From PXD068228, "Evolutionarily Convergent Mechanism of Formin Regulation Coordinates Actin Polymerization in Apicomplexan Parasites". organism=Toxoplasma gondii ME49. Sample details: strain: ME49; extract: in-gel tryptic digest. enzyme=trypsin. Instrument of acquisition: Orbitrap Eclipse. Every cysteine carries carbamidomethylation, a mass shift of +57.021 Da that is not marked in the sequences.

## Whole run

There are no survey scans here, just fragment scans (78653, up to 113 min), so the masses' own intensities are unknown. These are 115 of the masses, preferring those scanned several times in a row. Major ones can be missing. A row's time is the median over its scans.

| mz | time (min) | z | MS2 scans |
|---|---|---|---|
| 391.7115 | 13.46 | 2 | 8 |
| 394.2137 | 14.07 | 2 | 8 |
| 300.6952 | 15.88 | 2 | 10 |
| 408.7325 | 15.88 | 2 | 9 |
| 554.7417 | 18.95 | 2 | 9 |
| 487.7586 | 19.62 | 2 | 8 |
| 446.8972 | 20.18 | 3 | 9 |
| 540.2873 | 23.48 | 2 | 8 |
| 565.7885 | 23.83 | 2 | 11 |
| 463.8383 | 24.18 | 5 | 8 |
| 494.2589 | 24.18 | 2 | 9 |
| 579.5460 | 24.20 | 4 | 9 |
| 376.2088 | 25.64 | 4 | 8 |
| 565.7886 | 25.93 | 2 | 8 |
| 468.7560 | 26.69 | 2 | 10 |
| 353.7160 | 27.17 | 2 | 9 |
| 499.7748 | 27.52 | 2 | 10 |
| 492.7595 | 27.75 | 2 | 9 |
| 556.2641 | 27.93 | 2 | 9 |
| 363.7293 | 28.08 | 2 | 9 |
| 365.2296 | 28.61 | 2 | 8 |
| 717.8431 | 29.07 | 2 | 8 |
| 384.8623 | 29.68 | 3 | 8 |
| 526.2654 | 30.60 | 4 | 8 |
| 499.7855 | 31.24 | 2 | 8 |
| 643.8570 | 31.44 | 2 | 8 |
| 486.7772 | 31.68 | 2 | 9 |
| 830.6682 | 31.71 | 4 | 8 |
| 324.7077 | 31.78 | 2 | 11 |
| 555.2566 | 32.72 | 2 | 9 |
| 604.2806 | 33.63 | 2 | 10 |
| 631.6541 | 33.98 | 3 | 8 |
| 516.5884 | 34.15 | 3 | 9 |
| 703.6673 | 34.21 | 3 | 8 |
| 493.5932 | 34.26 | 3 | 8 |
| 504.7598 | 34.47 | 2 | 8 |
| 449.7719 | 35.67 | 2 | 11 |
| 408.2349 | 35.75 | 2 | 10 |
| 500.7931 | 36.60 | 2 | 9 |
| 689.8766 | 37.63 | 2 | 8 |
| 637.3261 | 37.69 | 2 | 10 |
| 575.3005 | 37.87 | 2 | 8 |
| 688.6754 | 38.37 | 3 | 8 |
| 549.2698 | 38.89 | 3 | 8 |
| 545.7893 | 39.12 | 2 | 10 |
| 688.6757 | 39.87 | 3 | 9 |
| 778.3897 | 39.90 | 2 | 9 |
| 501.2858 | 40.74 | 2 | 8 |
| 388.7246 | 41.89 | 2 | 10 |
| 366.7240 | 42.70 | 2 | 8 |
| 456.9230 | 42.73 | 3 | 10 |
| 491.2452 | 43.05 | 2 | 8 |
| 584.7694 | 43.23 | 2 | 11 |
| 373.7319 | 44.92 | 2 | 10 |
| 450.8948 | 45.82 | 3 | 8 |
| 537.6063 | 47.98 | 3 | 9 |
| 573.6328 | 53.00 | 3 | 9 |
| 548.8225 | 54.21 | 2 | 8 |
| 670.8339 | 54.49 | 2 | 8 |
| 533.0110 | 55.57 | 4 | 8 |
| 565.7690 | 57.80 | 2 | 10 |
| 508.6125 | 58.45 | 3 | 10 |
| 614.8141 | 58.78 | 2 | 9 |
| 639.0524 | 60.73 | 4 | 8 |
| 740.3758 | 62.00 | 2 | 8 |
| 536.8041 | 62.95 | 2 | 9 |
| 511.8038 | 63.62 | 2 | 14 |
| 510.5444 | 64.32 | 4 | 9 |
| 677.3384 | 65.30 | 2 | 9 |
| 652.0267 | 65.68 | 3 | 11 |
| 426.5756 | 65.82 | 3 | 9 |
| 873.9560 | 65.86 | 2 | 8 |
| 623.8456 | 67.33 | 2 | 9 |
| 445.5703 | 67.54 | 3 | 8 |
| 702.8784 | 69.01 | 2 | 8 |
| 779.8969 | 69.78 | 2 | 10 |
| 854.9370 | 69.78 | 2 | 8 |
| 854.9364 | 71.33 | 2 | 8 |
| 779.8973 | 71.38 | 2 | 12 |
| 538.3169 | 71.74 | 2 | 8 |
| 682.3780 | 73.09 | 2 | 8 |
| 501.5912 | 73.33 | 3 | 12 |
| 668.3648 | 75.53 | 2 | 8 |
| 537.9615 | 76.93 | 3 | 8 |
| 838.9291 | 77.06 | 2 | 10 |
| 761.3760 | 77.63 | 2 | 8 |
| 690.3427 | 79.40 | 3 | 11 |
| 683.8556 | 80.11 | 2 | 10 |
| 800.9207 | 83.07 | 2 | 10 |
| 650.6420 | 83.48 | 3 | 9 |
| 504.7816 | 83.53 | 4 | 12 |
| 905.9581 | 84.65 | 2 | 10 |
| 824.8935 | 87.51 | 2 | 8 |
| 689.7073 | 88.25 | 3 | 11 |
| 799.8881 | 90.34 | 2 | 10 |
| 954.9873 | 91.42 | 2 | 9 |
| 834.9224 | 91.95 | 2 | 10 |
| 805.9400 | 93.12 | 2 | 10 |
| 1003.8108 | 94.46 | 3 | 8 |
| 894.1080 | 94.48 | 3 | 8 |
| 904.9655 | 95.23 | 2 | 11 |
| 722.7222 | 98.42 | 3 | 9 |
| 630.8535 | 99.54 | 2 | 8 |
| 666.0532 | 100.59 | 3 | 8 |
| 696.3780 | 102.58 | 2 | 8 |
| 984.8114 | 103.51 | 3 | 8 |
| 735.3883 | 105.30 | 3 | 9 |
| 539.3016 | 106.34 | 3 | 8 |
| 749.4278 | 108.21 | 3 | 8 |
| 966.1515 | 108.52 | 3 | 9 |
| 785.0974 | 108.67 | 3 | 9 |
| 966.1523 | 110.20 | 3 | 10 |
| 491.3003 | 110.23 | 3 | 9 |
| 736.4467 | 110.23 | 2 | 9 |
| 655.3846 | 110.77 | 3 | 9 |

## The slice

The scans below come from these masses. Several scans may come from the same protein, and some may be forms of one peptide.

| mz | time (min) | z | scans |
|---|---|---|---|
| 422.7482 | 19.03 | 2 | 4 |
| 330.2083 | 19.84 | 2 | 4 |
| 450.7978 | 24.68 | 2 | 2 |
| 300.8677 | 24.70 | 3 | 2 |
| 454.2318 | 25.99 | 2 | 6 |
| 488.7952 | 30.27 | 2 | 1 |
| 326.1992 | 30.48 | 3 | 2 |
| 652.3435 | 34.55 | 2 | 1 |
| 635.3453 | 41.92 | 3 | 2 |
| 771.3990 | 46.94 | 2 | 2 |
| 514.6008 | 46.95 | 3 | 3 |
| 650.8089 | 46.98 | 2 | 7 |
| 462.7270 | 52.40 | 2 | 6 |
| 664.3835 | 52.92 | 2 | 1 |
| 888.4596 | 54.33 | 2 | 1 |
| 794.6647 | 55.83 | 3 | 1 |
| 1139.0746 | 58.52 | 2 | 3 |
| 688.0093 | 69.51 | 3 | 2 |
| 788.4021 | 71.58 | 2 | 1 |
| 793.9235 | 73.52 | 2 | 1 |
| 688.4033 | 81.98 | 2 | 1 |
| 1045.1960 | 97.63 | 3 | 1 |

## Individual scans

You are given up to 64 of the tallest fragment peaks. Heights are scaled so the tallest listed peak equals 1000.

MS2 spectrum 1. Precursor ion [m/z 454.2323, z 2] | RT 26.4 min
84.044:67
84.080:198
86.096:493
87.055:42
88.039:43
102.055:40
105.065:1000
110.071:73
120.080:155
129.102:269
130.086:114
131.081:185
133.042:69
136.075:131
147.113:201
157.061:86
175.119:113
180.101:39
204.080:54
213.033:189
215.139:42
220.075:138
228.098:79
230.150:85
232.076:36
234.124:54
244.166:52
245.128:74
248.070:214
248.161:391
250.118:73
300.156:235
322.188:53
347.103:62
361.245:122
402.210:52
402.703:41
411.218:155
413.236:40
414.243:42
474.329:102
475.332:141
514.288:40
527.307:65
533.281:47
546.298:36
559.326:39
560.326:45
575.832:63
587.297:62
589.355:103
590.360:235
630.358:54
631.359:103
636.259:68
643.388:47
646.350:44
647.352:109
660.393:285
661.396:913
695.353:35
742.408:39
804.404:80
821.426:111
Identified fragments:
  84.08 imm. K-NH3
  86.10 imm. L/I
  88.04 imm. D
  129.10 y1-H2O
  130.09 y1-NH3
  133.04 imm. C(cam)
  147.11 y1
  220.08 a2
  230.15 y2-H2O
  248.07 b2
  248.16 y2
  300.16 internal ADL
  322.19 y6-NH3^2
  347.10 internal CAD
  361.25 y3
  413.24 internal ADLL
  474.33 y4
  589.36 y5
  660.39 y6
Assignment: SCADLLTK
Reliability: 99%
Protein: Eukaryotic porin protein (TGME49_263300, A0A125YUK0)

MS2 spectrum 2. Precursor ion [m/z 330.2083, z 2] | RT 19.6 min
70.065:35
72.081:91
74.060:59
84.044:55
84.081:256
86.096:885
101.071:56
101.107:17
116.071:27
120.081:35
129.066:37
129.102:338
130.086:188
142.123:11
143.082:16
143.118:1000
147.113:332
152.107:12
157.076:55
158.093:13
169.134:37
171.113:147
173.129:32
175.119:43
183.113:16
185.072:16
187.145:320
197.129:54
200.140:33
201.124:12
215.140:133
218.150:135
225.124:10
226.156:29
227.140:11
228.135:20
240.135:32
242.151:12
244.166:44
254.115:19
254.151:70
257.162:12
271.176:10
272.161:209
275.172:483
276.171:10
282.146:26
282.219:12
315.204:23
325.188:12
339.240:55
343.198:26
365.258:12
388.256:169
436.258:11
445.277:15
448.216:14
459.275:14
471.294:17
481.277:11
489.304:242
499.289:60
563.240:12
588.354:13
Identified fragments:
  74.06 imm. T
  84.08 imm. K-NH3
  86.10 imm. L/I
  101.07 internal GA-CO
  101.11 imm. K
  129.07 internal GA
  129.10 y1-H2O
  130.09 y1-NH3
  143.12 a2
  147.11 y1
  171.11 b2
  187.15 internal LT-CO
  197.13 internal LT-H2O
  200.14 y2-H2O
  201.12 y2-NH3
  215.14 internal LT
  218.15 y2
  242.15 internal LGA
  244.17 a3
  254.15 b3-H2O
  257.16 y3-H2O
  272.16 b3
  275.17 y3
  343.20 internal TLGA
  388.26 y4
  471.29 y5-H2O
  489.30 y5
Assignment: GLTLGAK
Reliability: 95%
Protein: Eukaryotic porin protein (TGME49_263300, A0A125YUK0)

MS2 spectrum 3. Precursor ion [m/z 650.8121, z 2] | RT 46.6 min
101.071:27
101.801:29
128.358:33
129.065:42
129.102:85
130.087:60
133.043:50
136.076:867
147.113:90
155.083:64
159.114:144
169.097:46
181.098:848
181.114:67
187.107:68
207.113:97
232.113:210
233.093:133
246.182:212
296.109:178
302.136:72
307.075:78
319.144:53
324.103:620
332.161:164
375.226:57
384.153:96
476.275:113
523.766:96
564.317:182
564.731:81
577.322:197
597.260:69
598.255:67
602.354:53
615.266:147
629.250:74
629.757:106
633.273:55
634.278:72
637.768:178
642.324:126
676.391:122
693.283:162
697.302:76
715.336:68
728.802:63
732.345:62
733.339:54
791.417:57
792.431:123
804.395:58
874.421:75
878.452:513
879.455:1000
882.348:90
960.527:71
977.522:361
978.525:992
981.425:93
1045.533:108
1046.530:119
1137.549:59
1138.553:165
Identified fragments:
  129.10 y1-H2O
  130.09 y1-NH3
  133.04 imm. C(cam)
  136.08 imm. Y
  147.11 y1
  246.18 y2
  296.11 a2
  302.14 internal VSD
  324.10 b2
  375.23 y3
  476.28 y4
  577.32 y5
  676.39 y6
  791.42 y7
  878.45 y8
  977.52 y9
  1137.55 y10
Assignment: YCVSDVTTEVK
Reliability: 90%
Protein: Eukaryotic porin protein (TGME49_263300, A0A125YUK0)

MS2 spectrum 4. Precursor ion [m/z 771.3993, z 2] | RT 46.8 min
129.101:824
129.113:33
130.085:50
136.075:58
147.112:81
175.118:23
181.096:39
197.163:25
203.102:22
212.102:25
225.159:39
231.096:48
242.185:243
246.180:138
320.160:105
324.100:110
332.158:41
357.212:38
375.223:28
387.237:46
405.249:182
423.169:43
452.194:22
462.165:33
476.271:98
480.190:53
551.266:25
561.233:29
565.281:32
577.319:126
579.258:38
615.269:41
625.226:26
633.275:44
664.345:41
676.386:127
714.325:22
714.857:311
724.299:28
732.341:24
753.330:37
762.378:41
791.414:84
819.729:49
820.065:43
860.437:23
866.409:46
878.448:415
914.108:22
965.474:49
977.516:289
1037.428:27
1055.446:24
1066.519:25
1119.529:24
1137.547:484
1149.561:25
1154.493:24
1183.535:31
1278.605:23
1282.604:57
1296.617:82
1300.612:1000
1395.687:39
Against scan 3, this peptide measures about 241.17 Da heavier. Recurring here: scan 3's y3, y4, y5, y6, y7, y8, y9 and y10. Moved by the same mass: scan 3's b2 to 565.28 (b4 here).
Identified fragments:
  129.10 y1-H2O
  130.09 y1-NH3
  136.08 imm. Y
  147.11 y1
  203.10 internal TT
  225.16 b2-NH3
  231.10 internal TE
  242.19 b2
  246.18 y2
  324.10 internal YC
  357.21 y3-H2O
  375.22 y3
  387.24 b3-H2O
  405.25 b3
  423.17 internal YCV
  452.19 internal KYC
  462.17 internal CVSD
  476.27 y4
  551.27 internal KYCV
  565.28 b4
  577.32 y5
  664.35 b5
  676.39 y6
  714.86 y12^2
  791.41 y7
  860.44 y8-H2O
  866.41 b7
  878.45 y8
  965.47 b8
  977.52 y9
  1066.52 b9
  1119.53 y10-H2O
  1137.55 y10
  1149.56 b10-H2O
  1278.61 b11-H2O
  1282.60 y11-H2O
  1296.62 b11
  1300.61 y11
  1395.69 b12
Assignment: LKYCVSDVTTEVK
Reliability: 99%
Protein: Eukaryotic porin protein (TGME49_263300, A0A125YUK0)

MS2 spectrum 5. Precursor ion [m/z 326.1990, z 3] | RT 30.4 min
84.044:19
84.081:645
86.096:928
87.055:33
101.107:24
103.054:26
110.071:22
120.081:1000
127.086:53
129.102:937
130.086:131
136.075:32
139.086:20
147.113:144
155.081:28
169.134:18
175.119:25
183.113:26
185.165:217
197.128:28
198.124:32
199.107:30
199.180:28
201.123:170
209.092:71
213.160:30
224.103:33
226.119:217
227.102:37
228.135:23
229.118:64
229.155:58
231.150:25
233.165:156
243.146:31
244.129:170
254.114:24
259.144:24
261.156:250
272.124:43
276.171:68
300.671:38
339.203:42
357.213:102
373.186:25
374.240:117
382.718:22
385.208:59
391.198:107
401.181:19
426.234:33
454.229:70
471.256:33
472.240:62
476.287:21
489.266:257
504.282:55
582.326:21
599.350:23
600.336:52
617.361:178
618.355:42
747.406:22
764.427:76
Identified fragments:
  84.08 imm. K-NH3
  86.10 imm. L/I
  87.06 imm. N
  101.11 imm. K
  120.08 imm. F
  129.10 y1-H2O
  130.09 y1-NH3
  147.11 y1
  185.17 a2
  201.12 internal DL-CO
  213.16 b2
  228.14 internal LN
  229.12 internal DL
  243.15 y2-H2O
  244.13 y2-NH3
  261.16 y2
  276.17 internal FK
  300.67 y5-NH3^2
  357.21 y3-NH3
  374.24 y3
  382.72 y6^2
  391.20 internal FKD
  471.26 y4-H2O
  472.24 y4-NH3
  489.27 y4
  504.28 internal LFKD
  599.35 y5-H2O
  600.34 y5-NH3
  617.36 y5
  747.41 y6-NH3
  764.43 y6
Assignment: VLFKDLNK
Reliability: 99%
Protein: Eukaryotic porin protein (TGME49_263300, A0A125YUK0)

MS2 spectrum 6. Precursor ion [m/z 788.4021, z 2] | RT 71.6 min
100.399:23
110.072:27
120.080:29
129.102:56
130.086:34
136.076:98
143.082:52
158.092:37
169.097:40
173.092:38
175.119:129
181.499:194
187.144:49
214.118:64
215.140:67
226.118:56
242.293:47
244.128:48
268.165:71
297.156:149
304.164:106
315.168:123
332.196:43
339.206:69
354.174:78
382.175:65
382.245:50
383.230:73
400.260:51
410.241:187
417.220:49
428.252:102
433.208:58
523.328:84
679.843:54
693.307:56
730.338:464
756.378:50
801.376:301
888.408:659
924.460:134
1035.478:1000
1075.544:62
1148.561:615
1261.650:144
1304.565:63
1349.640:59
Identified fragments:
  120.08 imm. F
  143.08 b2
  158.09 y1-NH3
  169.10 internal AP
  173.09 internal AT
  175.12 y1
  187.14 internal TL-CO
  214.12 b3
  215.14 internal TL
  226.12 internal AAT-H2O
  244.13 internal AAT
  297.16 b4-H2O
  304.16 y2
  315.17 b4
  410.24 b5-H2O
  428.25 b5
  433.21 y3
  523.33 b6-H2O
  730.34 y6
  801.38 y7
  888.41 y8
  1035.48 y9
  1148.56 y10
  1261.65 y11
Assignment: AAATLLFSAPAEEER
Reliability: 99%
Protein: Signal recognition particle domain protein (TGME49_236140, S8ETE6)

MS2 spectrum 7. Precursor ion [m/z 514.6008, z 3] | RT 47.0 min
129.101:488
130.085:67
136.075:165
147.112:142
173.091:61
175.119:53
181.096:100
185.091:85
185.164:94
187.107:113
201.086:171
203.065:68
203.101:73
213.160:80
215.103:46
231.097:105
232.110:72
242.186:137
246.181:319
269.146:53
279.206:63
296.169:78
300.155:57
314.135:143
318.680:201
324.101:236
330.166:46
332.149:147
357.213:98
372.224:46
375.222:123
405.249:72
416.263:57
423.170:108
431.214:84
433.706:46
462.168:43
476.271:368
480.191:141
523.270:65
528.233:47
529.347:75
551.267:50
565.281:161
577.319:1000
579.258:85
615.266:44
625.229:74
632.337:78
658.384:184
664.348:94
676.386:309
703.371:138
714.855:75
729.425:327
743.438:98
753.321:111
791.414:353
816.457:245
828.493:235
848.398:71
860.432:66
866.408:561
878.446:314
The same neutral mass as scan 4, in a different charge state and at about the same time. Recurring here: that scan's y2, y3, y4, y5, y6, y7, y8 and y12^2.
Identified fragments:
  129.10 y1-H2O
  130.09 y1-NH3
  136.08 imm. Y
  147.11 y1
  185.09 internal TT-H2O
  187.11 internal VS
  203.07 internal SD
  203.10 internal TT
  215.10 internal DV
  231.10 internal TE
  242.19 b2
  246.18 y2
  324.10 internal YC
  330.17 internal TEV
  357.21 y3-H2O
  375.22 y3
  405.25 b3
  423.17 internal YCV
  431.21 y8-NH3^2
  433.71 b7^2
  462.17 internal CVSD
  476.27 y4
  551.27 internal KYCV
  565.28 b4
  577.32 y5
  664.35 b5
  676.39 y6
  714.86 y12^2
  791.41 y7
  848.40 b7-H2O
  860.43 y8-H2O
  866.41 b7
  878.45 y8
Assignment: LKYCVSDVTTEVK
Reliability: 99%
Protein: Eukaryotic porin protein (TGME49_263300, A0A125YUK0)
Probable second peptide in the scan: VLLATDVAAR, charge 2, m/z 514.81; its peaks: y1 175.12, b2 213.16, y4 416.26, y6 632.34, y7 703.37, y8 816.46

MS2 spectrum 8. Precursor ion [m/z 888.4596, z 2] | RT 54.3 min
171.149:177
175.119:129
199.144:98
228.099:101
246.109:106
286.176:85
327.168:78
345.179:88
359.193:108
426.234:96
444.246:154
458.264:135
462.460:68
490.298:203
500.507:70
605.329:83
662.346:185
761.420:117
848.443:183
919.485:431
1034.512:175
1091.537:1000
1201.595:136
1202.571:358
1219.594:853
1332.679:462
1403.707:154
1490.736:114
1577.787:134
Identified fragments:
  171.15 a2
  175.12 y1
  199.14 b2
  228.10 internal SSA-H2O
  246.11 internal SSA
  286.18 b3
  345.18 internal VSSA
  359.19 internal SSAI
  426.23 b5-H2O
  444.25 b5
  490.30 y4
  605.33 y5
  662.35 y6
  761.42 y7
  848.44 y8
  919.49 y9
  1034.51 y10
  1091.54 y11
  1201.60 y12-H2O
  1202.57 y12-NH3
  1219.59 y12
  1332.68 y13
  1403.71 y14
  1490.74 y15
  1577.79 y16
Assignment: VVSSAIQGDASVGDTTLR
Reliability: 99%
Protein: Signal recognition particle domain protein (TGME49_236140, S8ETE6)

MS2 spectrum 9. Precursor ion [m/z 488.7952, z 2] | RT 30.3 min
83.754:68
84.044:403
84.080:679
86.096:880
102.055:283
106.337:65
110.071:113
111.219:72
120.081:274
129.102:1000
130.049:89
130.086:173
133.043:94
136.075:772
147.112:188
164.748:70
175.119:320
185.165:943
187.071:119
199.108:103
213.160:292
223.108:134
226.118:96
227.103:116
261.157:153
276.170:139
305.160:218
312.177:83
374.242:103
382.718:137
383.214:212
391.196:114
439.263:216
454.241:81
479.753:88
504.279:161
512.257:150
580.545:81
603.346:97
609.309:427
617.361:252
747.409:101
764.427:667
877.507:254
Same neutral mass as scan 5, in a different charge state and at about the same time. Recurring here: scan 5's b2, y1, y2, y3, y5, y6 and y6^2.
Identified fragments:
  84.08 imm. K-NH3
  86.10 imm. L/I
  120.08 imm. F
  129.10 y1-H2O
  130.09 y1-NH3
  147.11 y1
  185.17 a2
  213.16 b2
  261.16 y2
  276.17 internal FK
  374.24 y3
  382.72 y6^2
  391.20 internal FKD
  439.26 y7^2
  504.28 internal LFKD
  603.35 b5
  617.36 y5
  747.41 y6-NH3
  764.43 y6
  877.51 y7
Assignment: VLFKDLNK
Reliability: 99%
Protein: Eukaryotic porin protein (TGME49_263300, A0A125YUK0)

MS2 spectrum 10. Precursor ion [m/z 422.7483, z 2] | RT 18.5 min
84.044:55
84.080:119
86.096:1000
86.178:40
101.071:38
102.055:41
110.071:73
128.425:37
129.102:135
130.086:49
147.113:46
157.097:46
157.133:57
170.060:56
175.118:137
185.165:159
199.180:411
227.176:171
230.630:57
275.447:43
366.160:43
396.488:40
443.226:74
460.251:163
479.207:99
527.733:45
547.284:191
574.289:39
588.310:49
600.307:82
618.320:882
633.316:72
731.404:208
Identified fragments:
  86.10 imm. L/I
  175.12 y1
  199.18 a2
  227.18 b2
  230.63 y4^2
  443.23 y4-NH3
  460.25 y4
  547.28 y5
  600.31 y6-H2O
  618.32 y6
  731.40 y7
Assignment: LLASPSTR
Reliability: 99%
Protein: Signal recognition particle domain protein (TGME49_236140, S8ETE6)

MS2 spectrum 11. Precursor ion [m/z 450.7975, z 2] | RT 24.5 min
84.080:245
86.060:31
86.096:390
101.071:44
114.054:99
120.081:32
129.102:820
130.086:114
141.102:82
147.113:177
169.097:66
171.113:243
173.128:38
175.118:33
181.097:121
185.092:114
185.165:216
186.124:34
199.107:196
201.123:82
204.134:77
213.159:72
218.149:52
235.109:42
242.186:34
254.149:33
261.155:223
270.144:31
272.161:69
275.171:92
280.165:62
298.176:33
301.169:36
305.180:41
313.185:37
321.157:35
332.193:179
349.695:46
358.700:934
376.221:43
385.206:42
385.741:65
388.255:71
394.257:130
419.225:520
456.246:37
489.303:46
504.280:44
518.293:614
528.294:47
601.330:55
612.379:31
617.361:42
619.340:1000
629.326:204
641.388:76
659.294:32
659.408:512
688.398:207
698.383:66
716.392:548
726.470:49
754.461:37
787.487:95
Compared with scan 2, this peptide measures about 241.18 Da heavier. Recurring here: that scan's y1, y2, y3, y4 and y5.
Identified fragments:
  84.08 imm. K-NH3
  86.10 imm. L/I
  129.10 y1-H2O
  130.09 y1-NH3
  147.11 y1
  201.12 y2-NH3
  218.15 y2
  242.19 b2
  275.17 y3
  385.74 y8-NH3^2
  388.26 y4
  394.26 y8^2
  489.30 y5
  659.41 y7
Assignment: LKGLTLGAK
Reliability: 95%
Protein: Eukaryotic porin protein (TGME49_263300, A0A125YUK0)
Probable second peptide in the scan: LVAIQASAK, charge 2, m/z 450.78; its peaks: b2 213.16, y3 305.18, y4 376.22, y5 504.28, y6 617.36, y7 688.40

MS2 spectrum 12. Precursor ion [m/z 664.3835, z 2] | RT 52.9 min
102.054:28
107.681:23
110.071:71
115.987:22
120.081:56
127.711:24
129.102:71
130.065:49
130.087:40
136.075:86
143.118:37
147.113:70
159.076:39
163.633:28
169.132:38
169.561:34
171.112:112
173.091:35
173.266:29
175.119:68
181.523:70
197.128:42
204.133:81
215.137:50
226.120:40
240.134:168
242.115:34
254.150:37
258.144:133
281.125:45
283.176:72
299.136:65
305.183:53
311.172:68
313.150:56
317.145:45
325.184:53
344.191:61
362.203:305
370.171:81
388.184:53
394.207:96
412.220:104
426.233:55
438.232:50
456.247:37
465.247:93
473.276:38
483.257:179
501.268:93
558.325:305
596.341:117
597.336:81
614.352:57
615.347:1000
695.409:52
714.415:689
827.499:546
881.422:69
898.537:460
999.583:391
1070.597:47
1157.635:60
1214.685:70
Identified fragments:
  129.10 y1-H2O
  130.09 y1-NH3
  143.12 a2
  147.11 y1
  159.08 internal SA
  169.13 internal PV-CO
  171.11 b2
  173.09 internal AT
  197.13 internal PV
  204.13 y2
  240.13 b3-H2O
  254.15 internal VGP
  258.14 b3
  305.18 y3
  311.17 b4-H2O
  317.15 internal GSAT
  344.19 y4-H2O
  362.20 y4
  412.22 b5-H2O
  483.26 b6-H2O
  501.27 b6
  558.33 y6
  596.34 b7-H2O
  597.34 y7-H2O
  614.35 b7
  615.35 y7
  695.41 b8-H2O
  714.42 y8
  827.50 y9
  898.54 y10
  999.58 y11
  1214.69 y14
Assignment: LGSATALVGPVGTGK
Reliability: 99%
Protein: Signal recognition particle domain protein (TGME49_236140, S8ETE6)

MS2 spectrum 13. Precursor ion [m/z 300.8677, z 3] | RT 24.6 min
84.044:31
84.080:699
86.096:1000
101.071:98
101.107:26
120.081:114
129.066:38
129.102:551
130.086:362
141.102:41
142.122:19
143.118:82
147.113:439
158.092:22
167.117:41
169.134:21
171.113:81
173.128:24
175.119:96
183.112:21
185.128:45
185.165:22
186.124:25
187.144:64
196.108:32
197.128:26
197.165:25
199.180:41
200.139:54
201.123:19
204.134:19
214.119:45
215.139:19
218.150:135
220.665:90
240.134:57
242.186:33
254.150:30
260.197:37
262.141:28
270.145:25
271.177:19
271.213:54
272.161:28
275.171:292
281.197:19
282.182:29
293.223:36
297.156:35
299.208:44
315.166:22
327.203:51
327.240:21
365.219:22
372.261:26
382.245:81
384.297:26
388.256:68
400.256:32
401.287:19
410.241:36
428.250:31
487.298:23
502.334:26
The same neutral mass as scan 11, in a different charge state and at about the same time. Recurring here: scan 11's b2, y1, y2, y3 and y4.
Identified fragments:
  84.08 imm. K-NH3
  86.10 imm. L/I
  101.07 internal GA-CO
  101.11 imm. K
  129.07 internal GA
  129.10 y1-H2O
  130.09 y1-NH3
  141.10 b3-H2O^2
  143.12 internal GL-CO
  147.11 y1
  171.11 internal GL
  186.12 internal KG
  187.14 internal LT-CO
  197.13 internal LT-H2O
  200.14 y2-H2O
  201.12 y2-NH3
  215.14 internal LT
  218.15 y2
  242.19 b2
  254.15 internal GLT-H2O
  271.21 a3
  272.16 internal GLT
  275.17 y3
  281.20 b3-H2O
  282.18 b3-NH3
  299.21 b3
  388.26 y4
  400.26 internal KGLT
Assignment: LKGLTLGAK
Reliability: 85%
Other contenders: something else (15%)
Protein: Eukaryotic porin protein (TGME49_263300, A0A125YUK0)

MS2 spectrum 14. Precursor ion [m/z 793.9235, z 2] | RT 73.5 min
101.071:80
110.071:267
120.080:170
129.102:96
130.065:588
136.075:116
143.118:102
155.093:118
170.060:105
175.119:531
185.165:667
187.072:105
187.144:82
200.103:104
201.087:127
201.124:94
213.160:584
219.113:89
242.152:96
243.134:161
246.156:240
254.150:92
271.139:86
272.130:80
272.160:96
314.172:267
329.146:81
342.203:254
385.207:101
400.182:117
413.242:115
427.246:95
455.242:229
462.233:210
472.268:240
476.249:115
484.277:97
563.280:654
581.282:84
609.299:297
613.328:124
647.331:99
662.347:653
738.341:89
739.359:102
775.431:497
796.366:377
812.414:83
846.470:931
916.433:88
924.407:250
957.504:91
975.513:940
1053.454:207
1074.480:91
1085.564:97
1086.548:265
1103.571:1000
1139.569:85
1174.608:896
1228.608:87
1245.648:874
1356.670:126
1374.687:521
Identified fragments:
  101.07 imm. Q
  175.12 y1
  185.17 a2
  200.10 internal AQ
  201.09 internal EA
  213.16 b2
  243.13 internal LE
  271.14 internal AAQ
  314.17 internal LEA
  329.15 internal AQE
  342.20 b3
  385.21 internal LEAA
  400.18 internal EAAQ
  413.24 b4
  476.25 y4
  484.28 b5
  563.28 y5
  662.35 y6
  775.43 y7
  812.41 b8
  846.47 y8
  957.50 y9-H2O
  975.51 y9
  1085.56 y10-H2O
  1086.55 y10-NH3
  1103.57 y10
  1174.61 y11
  1228.61 y12-NH3
  1245.65 y12
  1356.67 y13-H2O
  1374.69 y13
Assignment: VLEAAQEALVSSVDR
Reliability: 99%
Protein: Signal recognition particle domain protein (TGME49_236140, S8ETE6)

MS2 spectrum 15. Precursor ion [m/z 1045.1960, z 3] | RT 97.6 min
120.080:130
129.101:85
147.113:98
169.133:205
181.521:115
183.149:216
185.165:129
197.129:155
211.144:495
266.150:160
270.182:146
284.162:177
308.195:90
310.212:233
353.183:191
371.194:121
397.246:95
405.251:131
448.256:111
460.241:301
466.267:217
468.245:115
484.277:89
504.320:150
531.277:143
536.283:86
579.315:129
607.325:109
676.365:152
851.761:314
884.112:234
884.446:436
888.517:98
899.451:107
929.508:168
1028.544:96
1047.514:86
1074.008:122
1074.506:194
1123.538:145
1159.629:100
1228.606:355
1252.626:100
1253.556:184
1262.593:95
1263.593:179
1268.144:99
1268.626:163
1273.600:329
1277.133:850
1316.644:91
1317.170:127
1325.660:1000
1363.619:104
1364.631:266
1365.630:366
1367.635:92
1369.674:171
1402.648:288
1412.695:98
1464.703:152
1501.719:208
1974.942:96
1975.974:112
Identified fragments:
  129.10 y1-H2O
  147.11 y1
  169.13 internal PV-CO
  183.15 a2
  197.13 internal PV
  211.14 b2
  266.15 internal PVS-H2O
  270.18 internal LVG
  284.16 internal PVS
  308.20 internal PPL
  310.21 b3
  371.19 internal PVSS
  397.25 b4
  405.25 internal PPPL
  460.24 y4
  466.27 b5-H2O
  468.25 internal PVSSP
  484.28 b5
  504.32 internal PPPLV
  531.28 y5
  579.32 internal PPLVGD
  888.52 b9
  929.51 y8
  1074.01 y20^2
  1074.51 y20^2+i
  1123.54 y21^2
  1159.63 b12
  1228.61 y23^2
  1268.63 y24-NH3^2
  1273.60 y12
  1277.13 y24^2
  1316.64 y25-H2O^2
  1325.66 y25^2
  1402.65 y13
  1412.70 y27^2
  1501.72 y14
  1974.94 y18
Assignment: LPVSSPPPLVGDVCTLVEGGDDRIEAPSEK
Reliability: 99%
Protein: Signal recognition particle domain protein (TGME49_236140, S8ETE6)

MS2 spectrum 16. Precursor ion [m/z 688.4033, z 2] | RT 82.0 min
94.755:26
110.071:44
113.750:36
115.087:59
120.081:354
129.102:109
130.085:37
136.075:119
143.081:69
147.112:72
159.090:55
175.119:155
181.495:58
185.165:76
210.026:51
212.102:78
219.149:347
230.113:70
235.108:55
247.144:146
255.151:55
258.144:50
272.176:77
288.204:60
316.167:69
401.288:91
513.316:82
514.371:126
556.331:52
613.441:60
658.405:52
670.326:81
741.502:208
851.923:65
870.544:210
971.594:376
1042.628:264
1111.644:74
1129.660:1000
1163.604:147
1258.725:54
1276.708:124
Identified fragments:
  120.08 imm. F
  175.12 y1
  219.15 a2
  235.11 internal FS
  247.14 b2
  288.20 y2
  316.17 b3-H2O
  401.29 y3
  514.37 y4
  556.33 y10-H2O^2
  613.44 y5
  741.50 y6
  870.54 y7
  971.59 y8
  1042.63 y9
  1111.64 y10-H2O
  1129.66 y10
  1258.73 y11-H2O
Assignment: VFSATEQVLLLR
Reliability: 99%
Protein: Signal recognition particle domain protein (TGME49_236140, S8ETE6)

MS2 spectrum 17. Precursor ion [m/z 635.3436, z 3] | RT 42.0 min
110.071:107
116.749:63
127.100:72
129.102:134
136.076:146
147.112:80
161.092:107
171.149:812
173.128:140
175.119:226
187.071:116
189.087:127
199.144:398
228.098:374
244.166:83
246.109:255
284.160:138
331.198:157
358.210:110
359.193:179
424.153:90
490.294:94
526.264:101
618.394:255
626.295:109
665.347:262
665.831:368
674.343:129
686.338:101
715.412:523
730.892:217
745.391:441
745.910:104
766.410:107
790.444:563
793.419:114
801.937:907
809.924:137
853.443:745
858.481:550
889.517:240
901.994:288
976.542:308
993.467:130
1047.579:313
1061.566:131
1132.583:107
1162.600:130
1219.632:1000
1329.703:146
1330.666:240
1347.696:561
Relative to scan 8, the neutral mass is about 128.10 Da heavier. The peaks in common include that scan's b2. Moved by the same mass: that scan's y4 to 618.39 (y5 here), y6 to 790.44 (y7 here), y7 to 889.52 (y8 here), y8 to 976.54 (y9 here), y9 to 1047.58 (y10 here).
Identified fragments:
  129.10 y1-H2O
  147.11 y1
  171.15 a2
  187.07 internal DA
  199.14 b2
  228.10 internal SSA-H2O
  246.11 internal SSA
  358.21 y6-H2O^2
  359.19 internal SSAI
  618.39 y5
  665.35 y13-H2O^2
  665.83 y13-NH3^2
  674.34 y13^2
  715.41 y6-H2O
  730.89 y14^2
  766.41 y15^2
  790.44 y7
  809.92 y16^2
  853.44 y17^2
  889.52 y8
  976.54 y9
  1047.58 y10
  1162.60 y11
  1219.63 y12
  1330.67 y13-NH3
  1347.70 y13
Assignment: VVSSAIQGDASVGDTTLRK
Reliability: 99%
Protein: Signal recognition particle domain protein (TGME49_236140, S8ETE6)

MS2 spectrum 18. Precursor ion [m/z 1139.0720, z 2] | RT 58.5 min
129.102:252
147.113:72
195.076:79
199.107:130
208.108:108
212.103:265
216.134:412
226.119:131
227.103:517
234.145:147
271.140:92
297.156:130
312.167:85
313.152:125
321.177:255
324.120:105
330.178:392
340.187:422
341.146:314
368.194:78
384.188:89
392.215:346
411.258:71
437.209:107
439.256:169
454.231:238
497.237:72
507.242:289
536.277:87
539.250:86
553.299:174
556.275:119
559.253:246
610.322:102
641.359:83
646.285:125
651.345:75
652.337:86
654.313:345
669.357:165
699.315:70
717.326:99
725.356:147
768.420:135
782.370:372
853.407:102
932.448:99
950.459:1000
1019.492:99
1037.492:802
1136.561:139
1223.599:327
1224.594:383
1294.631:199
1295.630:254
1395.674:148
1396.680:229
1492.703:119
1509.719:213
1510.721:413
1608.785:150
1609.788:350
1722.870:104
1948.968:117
Identified fragments:
  129.10 y1-H2O
  147.11 y1
  199.11 b2-NH3
  212.10 internal NP
  216.13 b2
  226.12 internal PAG
  227.10 internal PE
  234.15 y2
  297.16 internal PAGA
  312.17 b3-H2O
  313.15 b3-NH3
  321.18 y3
  330.18 b3
  340.19 internal PEI
  341.15 internal NPE
  392.22 y4
  439.26 internal PEIV
  454.23 internal NPEI
  507.24 y5
  539.25 b5-NH3
  553.30 internal PEIVN
  556.28 b5
  559.25 internal PAGAFD
  641.36 a6
  651.35 b6-H2O
  652.34 b6-NH3
  654.31 y6
  669.36 b6
  768.42 b7
  782.37 y8
  853.41 y9
  932.45 y10-H2O
  950.46 y10
  1037.49 y11
  1136.56 y12
  1223.60 y13
  1224.59 y13+i
  1294.63 y14
  1295.63 y14+i
  1395.67 y15
  1396.68 y15+i
  1492.70 y16-NH3
  1509.72 y16
  1608.79 y17
Assignment: SKNPEIVNTASVSPAGAFDASSK
Reliability: 99%
Protein: Eukaryotic porin protein (TGME49_263300, A0A125YUK0)

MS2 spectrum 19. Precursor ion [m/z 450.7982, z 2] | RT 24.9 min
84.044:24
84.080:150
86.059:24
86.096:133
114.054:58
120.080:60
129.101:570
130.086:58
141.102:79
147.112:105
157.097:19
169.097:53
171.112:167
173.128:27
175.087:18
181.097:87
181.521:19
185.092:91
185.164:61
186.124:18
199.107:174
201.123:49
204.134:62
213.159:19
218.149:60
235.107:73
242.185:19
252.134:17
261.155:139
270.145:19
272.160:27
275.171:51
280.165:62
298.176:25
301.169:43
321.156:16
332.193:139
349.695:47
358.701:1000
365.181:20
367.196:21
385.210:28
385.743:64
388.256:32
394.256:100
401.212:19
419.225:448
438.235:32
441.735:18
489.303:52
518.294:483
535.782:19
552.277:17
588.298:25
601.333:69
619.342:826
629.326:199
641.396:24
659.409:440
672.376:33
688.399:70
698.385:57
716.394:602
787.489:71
Same neutral mass as scan 13, in a different charge state and at about the same time. The peaks in common include that scan's b2, y1, y2, y3 and y4.
Identified fragments:
  84.08 imm. K-NH3
  86.10 imm. L/I
  129.10 y1-H2O
  130.09 y1-NH3
  147.11 y1
  201.12 y2-NH3
  218.15 y2
  242.19 b2
  275.17 y3
  385.74 y8-NH3^2
  388.26 y4
  394.26 y8^2
  489.30 y5
  641.40 y7-H2O
  659.41 y7
Assignment: LKGLTLGAK
Reliability: 95%
Protein: Eukaryotic porin protein (TGME49_263300, A0A125YUK0)

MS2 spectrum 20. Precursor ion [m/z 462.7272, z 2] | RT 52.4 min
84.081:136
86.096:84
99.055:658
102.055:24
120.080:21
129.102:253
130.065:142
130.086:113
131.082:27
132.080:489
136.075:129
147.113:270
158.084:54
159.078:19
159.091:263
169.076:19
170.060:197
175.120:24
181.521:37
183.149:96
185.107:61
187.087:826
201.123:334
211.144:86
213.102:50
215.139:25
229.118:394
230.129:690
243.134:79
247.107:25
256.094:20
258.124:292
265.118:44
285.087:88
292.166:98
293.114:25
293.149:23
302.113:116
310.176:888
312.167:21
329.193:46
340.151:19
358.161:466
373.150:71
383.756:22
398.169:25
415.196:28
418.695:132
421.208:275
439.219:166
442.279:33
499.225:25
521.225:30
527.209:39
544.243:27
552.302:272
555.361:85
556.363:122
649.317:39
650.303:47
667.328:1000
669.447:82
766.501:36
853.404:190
Identified fragments:
  84.08 imm. K-NH3
  86.10 imm. L/I
  102.06 imm. E
  129.10 y1-H2O
  130.09 y1-NH3
  136.08 imm. Y
  147.11 y1
  159.09 imm. W
  201.12 internal DL-CO
  215.14 internal LE-CO
  229.12 internal DL
  230.13 a2
  243.13 internal LE
  258.12 b2
  265.12 internal EY-CO
  292.17 y2-H2O
  293.11 internal EY
  293.15 y2-NH3
  302.11 internal WD
  310.18 y2
  340.15 internal DLE-H2O
  358.16 internal DLE
  373.15 b3
  415.20 internal WDL
  418.70 y6-NH3^2
  421.21 y3-H2O
  439.22 y3
  521.23 internal DLEY
  544.24 internal WDLE
  552.30 y4
  649.32 y5-H2O
  650.30 y5-NH3
  667.33 y5
  853.40 y6
Assignment: AWDLEYK
Reliability: 99%
Protein: Eukaryotic porin protein (TGME49_263300, A0A125YUK0)

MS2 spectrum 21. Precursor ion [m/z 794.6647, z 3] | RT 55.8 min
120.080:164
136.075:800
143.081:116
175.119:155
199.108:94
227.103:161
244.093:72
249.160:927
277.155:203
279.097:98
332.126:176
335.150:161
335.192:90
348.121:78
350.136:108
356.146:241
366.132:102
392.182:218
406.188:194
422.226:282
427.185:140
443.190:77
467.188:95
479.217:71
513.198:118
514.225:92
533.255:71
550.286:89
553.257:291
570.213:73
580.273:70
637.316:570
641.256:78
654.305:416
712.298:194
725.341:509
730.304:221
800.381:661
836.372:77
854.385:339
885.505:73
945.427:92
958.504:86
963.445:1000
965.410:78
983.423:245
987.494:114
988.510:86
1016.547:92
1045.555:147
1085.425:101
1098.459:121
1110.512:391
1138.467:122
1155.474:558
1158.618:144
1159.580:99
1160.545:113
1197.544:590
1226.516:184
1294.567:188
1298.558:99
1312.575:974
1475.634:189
Identified fragments:
  120.08 imm. F
  143.08 b2
  175.12 y1
  244.09 internal ADG
  335.15 y2
  356.15 internal EPE
  406.19 y3
  427.19 internal PEEA
  443.19 b6
  514.23 b7
  553.26 y4
  654.31 y5
  712.30 b9-H2O
  725.34 y6
  730.30 b9
  836.37 y7-H2O
  854.39 y7
  965.41 y8-H2O
  983.42 y8
  1098.46 y9
  1138.47 b13-H2O
  1155.47 y10
  1226.52 y11
Assignment: AAADGGASEPEEAAGDEEATFACR
Reliability: 99%
Protein: Signal recognition particle domain protein (TGME49_236140, S8ETE6)
Probable second peptide in the scan: LYDSFYYSQSSTK, charge 2, m/z 794.86; its peaks: b2 277.16, y3 335.19, b3 392.18, y4 422.23, b4 479.22, y5 550.29, y6 637.32, y7 800.38, y8 963.45, y9 1110.51, y10 1197.54, y11 1312.58, y12 1475.63

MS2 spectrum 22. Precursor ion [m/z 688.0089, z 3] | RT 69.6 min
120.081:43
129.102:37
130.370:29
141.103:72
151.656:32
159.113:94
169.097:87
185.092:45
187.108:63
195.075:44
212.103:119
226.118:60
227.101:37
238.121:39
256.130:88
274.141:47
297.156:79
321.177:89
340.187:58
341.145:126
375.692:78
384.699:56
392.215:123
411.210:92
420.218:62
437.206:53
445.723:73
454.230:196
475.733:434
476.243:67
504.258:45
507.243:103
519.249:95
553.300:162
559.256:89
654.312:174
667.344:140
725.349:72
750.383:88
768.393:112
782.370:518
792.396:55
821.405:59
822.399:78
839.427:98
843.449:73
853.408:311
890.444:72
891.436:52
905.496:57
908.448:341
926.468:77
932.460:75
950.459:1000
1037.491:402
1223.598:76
Compared with scan 18, this peptide measures about 215.12 Da lighter. The peaks in common include that scan's y4, y5, y6, y8, y9, y10, y11 and y13. Shifted by that mass: that scan's b5 to 341.15 (b3 here), b6 to 454.23 (b4 here), b7 to 553.30 (b5 here).
Identified fragments:
  120.08 imm. F
  129.10 y1-H2O
  141.10 internal PA-CO
  159.11 internal SV-CO
  169.10 internal PA
  185.09 internal SP
  187.11 internal SV
  195.08 b2-NH3
  212.10 b2
  226.12 internal PAG
  227.10 internal PE
  238.12 internal SPA-H2O
  256.13 internal SPA
  274.14 internal SVS
  297.16 internal PAGA
  321.18 y3
  340.19 internal PEI
  341.15 b3
  392.22 y4
  437.21 b4-NH3
  454.23 b4
  475.73 y10^2
  507.24 y5
  519.25 y11^2
  553.30 b5
  559.26 internal PAGAFD
  654.31 y6
  667.34 b6
  725.35 y7
  750.38 b7-H2O
  768.39 b7
  782.37 y8
  822.40 b8-NH3
  839.43 b8
  853.41 y9
  908.45 b9-H2O
  926.47 b9
  950.46 y10
  1037.49 y11
  1223.60 y13
Assignment: NPEIVNTASVSPAGAFDASSK
Reliability: 99%
Protein: Eukaryotic porin protein (TGME49_263300, A0A125YUK0)

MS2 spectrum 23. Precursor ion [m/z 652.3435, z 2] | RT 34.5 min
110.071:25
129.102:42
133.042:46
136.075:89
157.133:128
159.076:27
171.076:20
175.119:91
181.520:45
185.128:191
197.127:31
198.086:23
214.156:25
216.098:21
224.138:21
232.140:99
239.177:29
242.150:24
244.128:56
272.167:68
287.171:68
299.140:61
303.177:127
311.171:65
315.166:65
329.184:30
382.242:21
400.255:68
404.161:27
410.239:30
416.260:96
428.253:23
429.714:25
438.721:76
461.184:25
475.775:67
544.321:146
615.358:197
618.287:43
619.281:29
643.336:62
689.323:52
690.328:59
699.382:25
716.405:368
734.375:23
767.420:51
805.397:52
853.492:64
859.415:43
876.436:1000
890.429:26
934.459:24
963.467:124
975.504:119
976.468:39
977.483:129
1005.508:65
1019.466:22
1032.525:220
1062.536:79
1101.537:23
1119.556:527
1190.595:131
Identified fragments:
  133.04 imm. C(cam)
  157.13 a2
  159.08 internal AS
  175.12 y1
  185.13 b2
  198.09 internal ASG-H2O
  214.16 internal QI-CO
  216.10 internal ASG
  232.14 y2
  242.15 internal QI
  244.13 internal SGV
  303.18 y3
  311.17 b4-H2O
  315.17 internal ASGV
  329.18 b4
  400.26 a5
  404.16 internal SGVC
  410.24 b5-H2O
  416.26 y4
  428.25 b5
  429.71 y8-H2O^2
  438.72 y8^2
  461.18 internal CTAQ
  544.32 y5
  615.36 y6
  643.34 precursor-H2O^2
  689.32 b7
  699.38 y7-NH3
  716.41 y7
  859.42 y8-NH3
  876.44 y8
  975.50 y9
  1032.53 y10
  1101.54 y11-H2O
  1119.56 y11
  1190.60 y12
Assignment: IASGVCTAQIAGR
Reliability: 99%
Protein: Signal recognition particle domain protein (TGME49_236140, S8ETE6)

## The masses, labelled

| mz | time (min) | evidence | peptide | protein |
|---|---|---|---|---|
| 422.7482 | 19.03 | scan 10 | LLASPSTR | Signal recognition particle domain protein (S8ETE6) |
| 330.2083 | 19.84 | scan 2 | GLTLGAK | Eukaryotic porin protein (A0A125YUK0) |
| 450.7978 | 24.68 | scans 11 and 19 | LKGLTLGAK | Eukaryotic porin protein (A0A125YUK0) |
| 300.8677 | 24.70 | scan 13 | LKGLTLGAK | Eukaryotic porin protein (A0A125YUK0) |
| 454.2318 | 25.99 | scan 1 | SCADLLTK | Eukaryotic porin protein (A0A125YUK0) |
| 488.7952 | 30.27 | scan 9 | VLFKDLNK | Eukaryotic porin protein (A0A125YUK0) |
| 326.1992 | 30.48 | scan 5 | VLFKDLNK | Eukaryotic porin protein (A0A125YUK0) |
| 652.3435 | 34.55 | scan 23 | IASGVCTAQIAGR | Signal recognition particle domain protein (S8ETE6) |
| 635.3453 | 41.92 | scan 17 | VVSSAIQGDASVGDTTLRK | Signal recognition particle domain protein (S8ETE6) |
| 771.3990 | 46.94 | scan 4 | LKYCVSDVTTEVK | Eukaryotic porin protein (A0A125YUK0) |
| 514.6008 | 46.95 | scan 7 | LKYCVSDVTTEVK | Eukaryotic porin protein (A0A125YUK0) |
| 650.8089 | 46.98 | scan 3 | YCVSDVTTEVK | Eukaryotic porin protein (A0A125YUK0) |
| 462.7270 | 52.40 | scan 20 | AWDLEYK | Eukaryotic porin protein (A0A125YUK0) |
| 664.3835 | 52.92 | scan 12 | LGSATALVGPVGTGK | Signal recognition particle domain protein (S8ETE6) |
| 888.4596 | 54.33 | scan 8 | VVSSAIQGDASVGDTTLR | Signal recognition particle domain protein (S8ETE6) |
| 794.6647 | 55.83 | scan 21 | AAADGGASEPEEAAGDEEATFACR | Signal recognition particle domain protein (S8ETE6) |
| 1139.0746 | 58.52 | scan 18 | SKNPEIVNTASVSPAGAFDASSK | Eukaryotic porin protein (A0A125YUK0) |
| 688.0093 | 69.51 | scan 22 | NPEIVNTASVSPAGAFDASSK | Eukaryotic porin protein (A0A125YUK0) |
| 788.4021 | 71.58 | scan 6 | AAATLLFSAPAEEER | Signal recognition particle domain protein (S8ETE6) |
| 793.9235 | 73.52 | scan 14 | VLEAAQEALVSSVDR | Signal recognition particle domain protein (S8ETE6) |
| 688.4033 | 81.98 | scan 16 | VFSATEQVLLLR | Signal recognition particle domain protein (S8ETE6) |
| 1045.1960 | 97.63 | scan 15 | LPVSSPPPLVGDVCTLVEGGDDRIEAPSEK | Signal recognition particle domain protein (S8ETE6) |

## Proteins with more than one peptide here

- Scans 1, 2, 3, 4, 5, 7, 9, 11, 13, 18, 19, 20 and 22: 9 peptides of Eukaryotic porin protein (TGME49_263300, A0A125YUK0). These scans cover residues 2-17, 24-30, 33-68 and 86-94 of its 290 residues.
- Scans 6, 8, 10, 12, 14, 15, 16, 17, 21 and 23: 10 peptides of Signal recognition particle domain protein (TGME49_236140, S8ETE6). These scans cover residues 233-262, 338-352, 455-478, 552-559, 672-705 and 894-933 of its 1057 residues.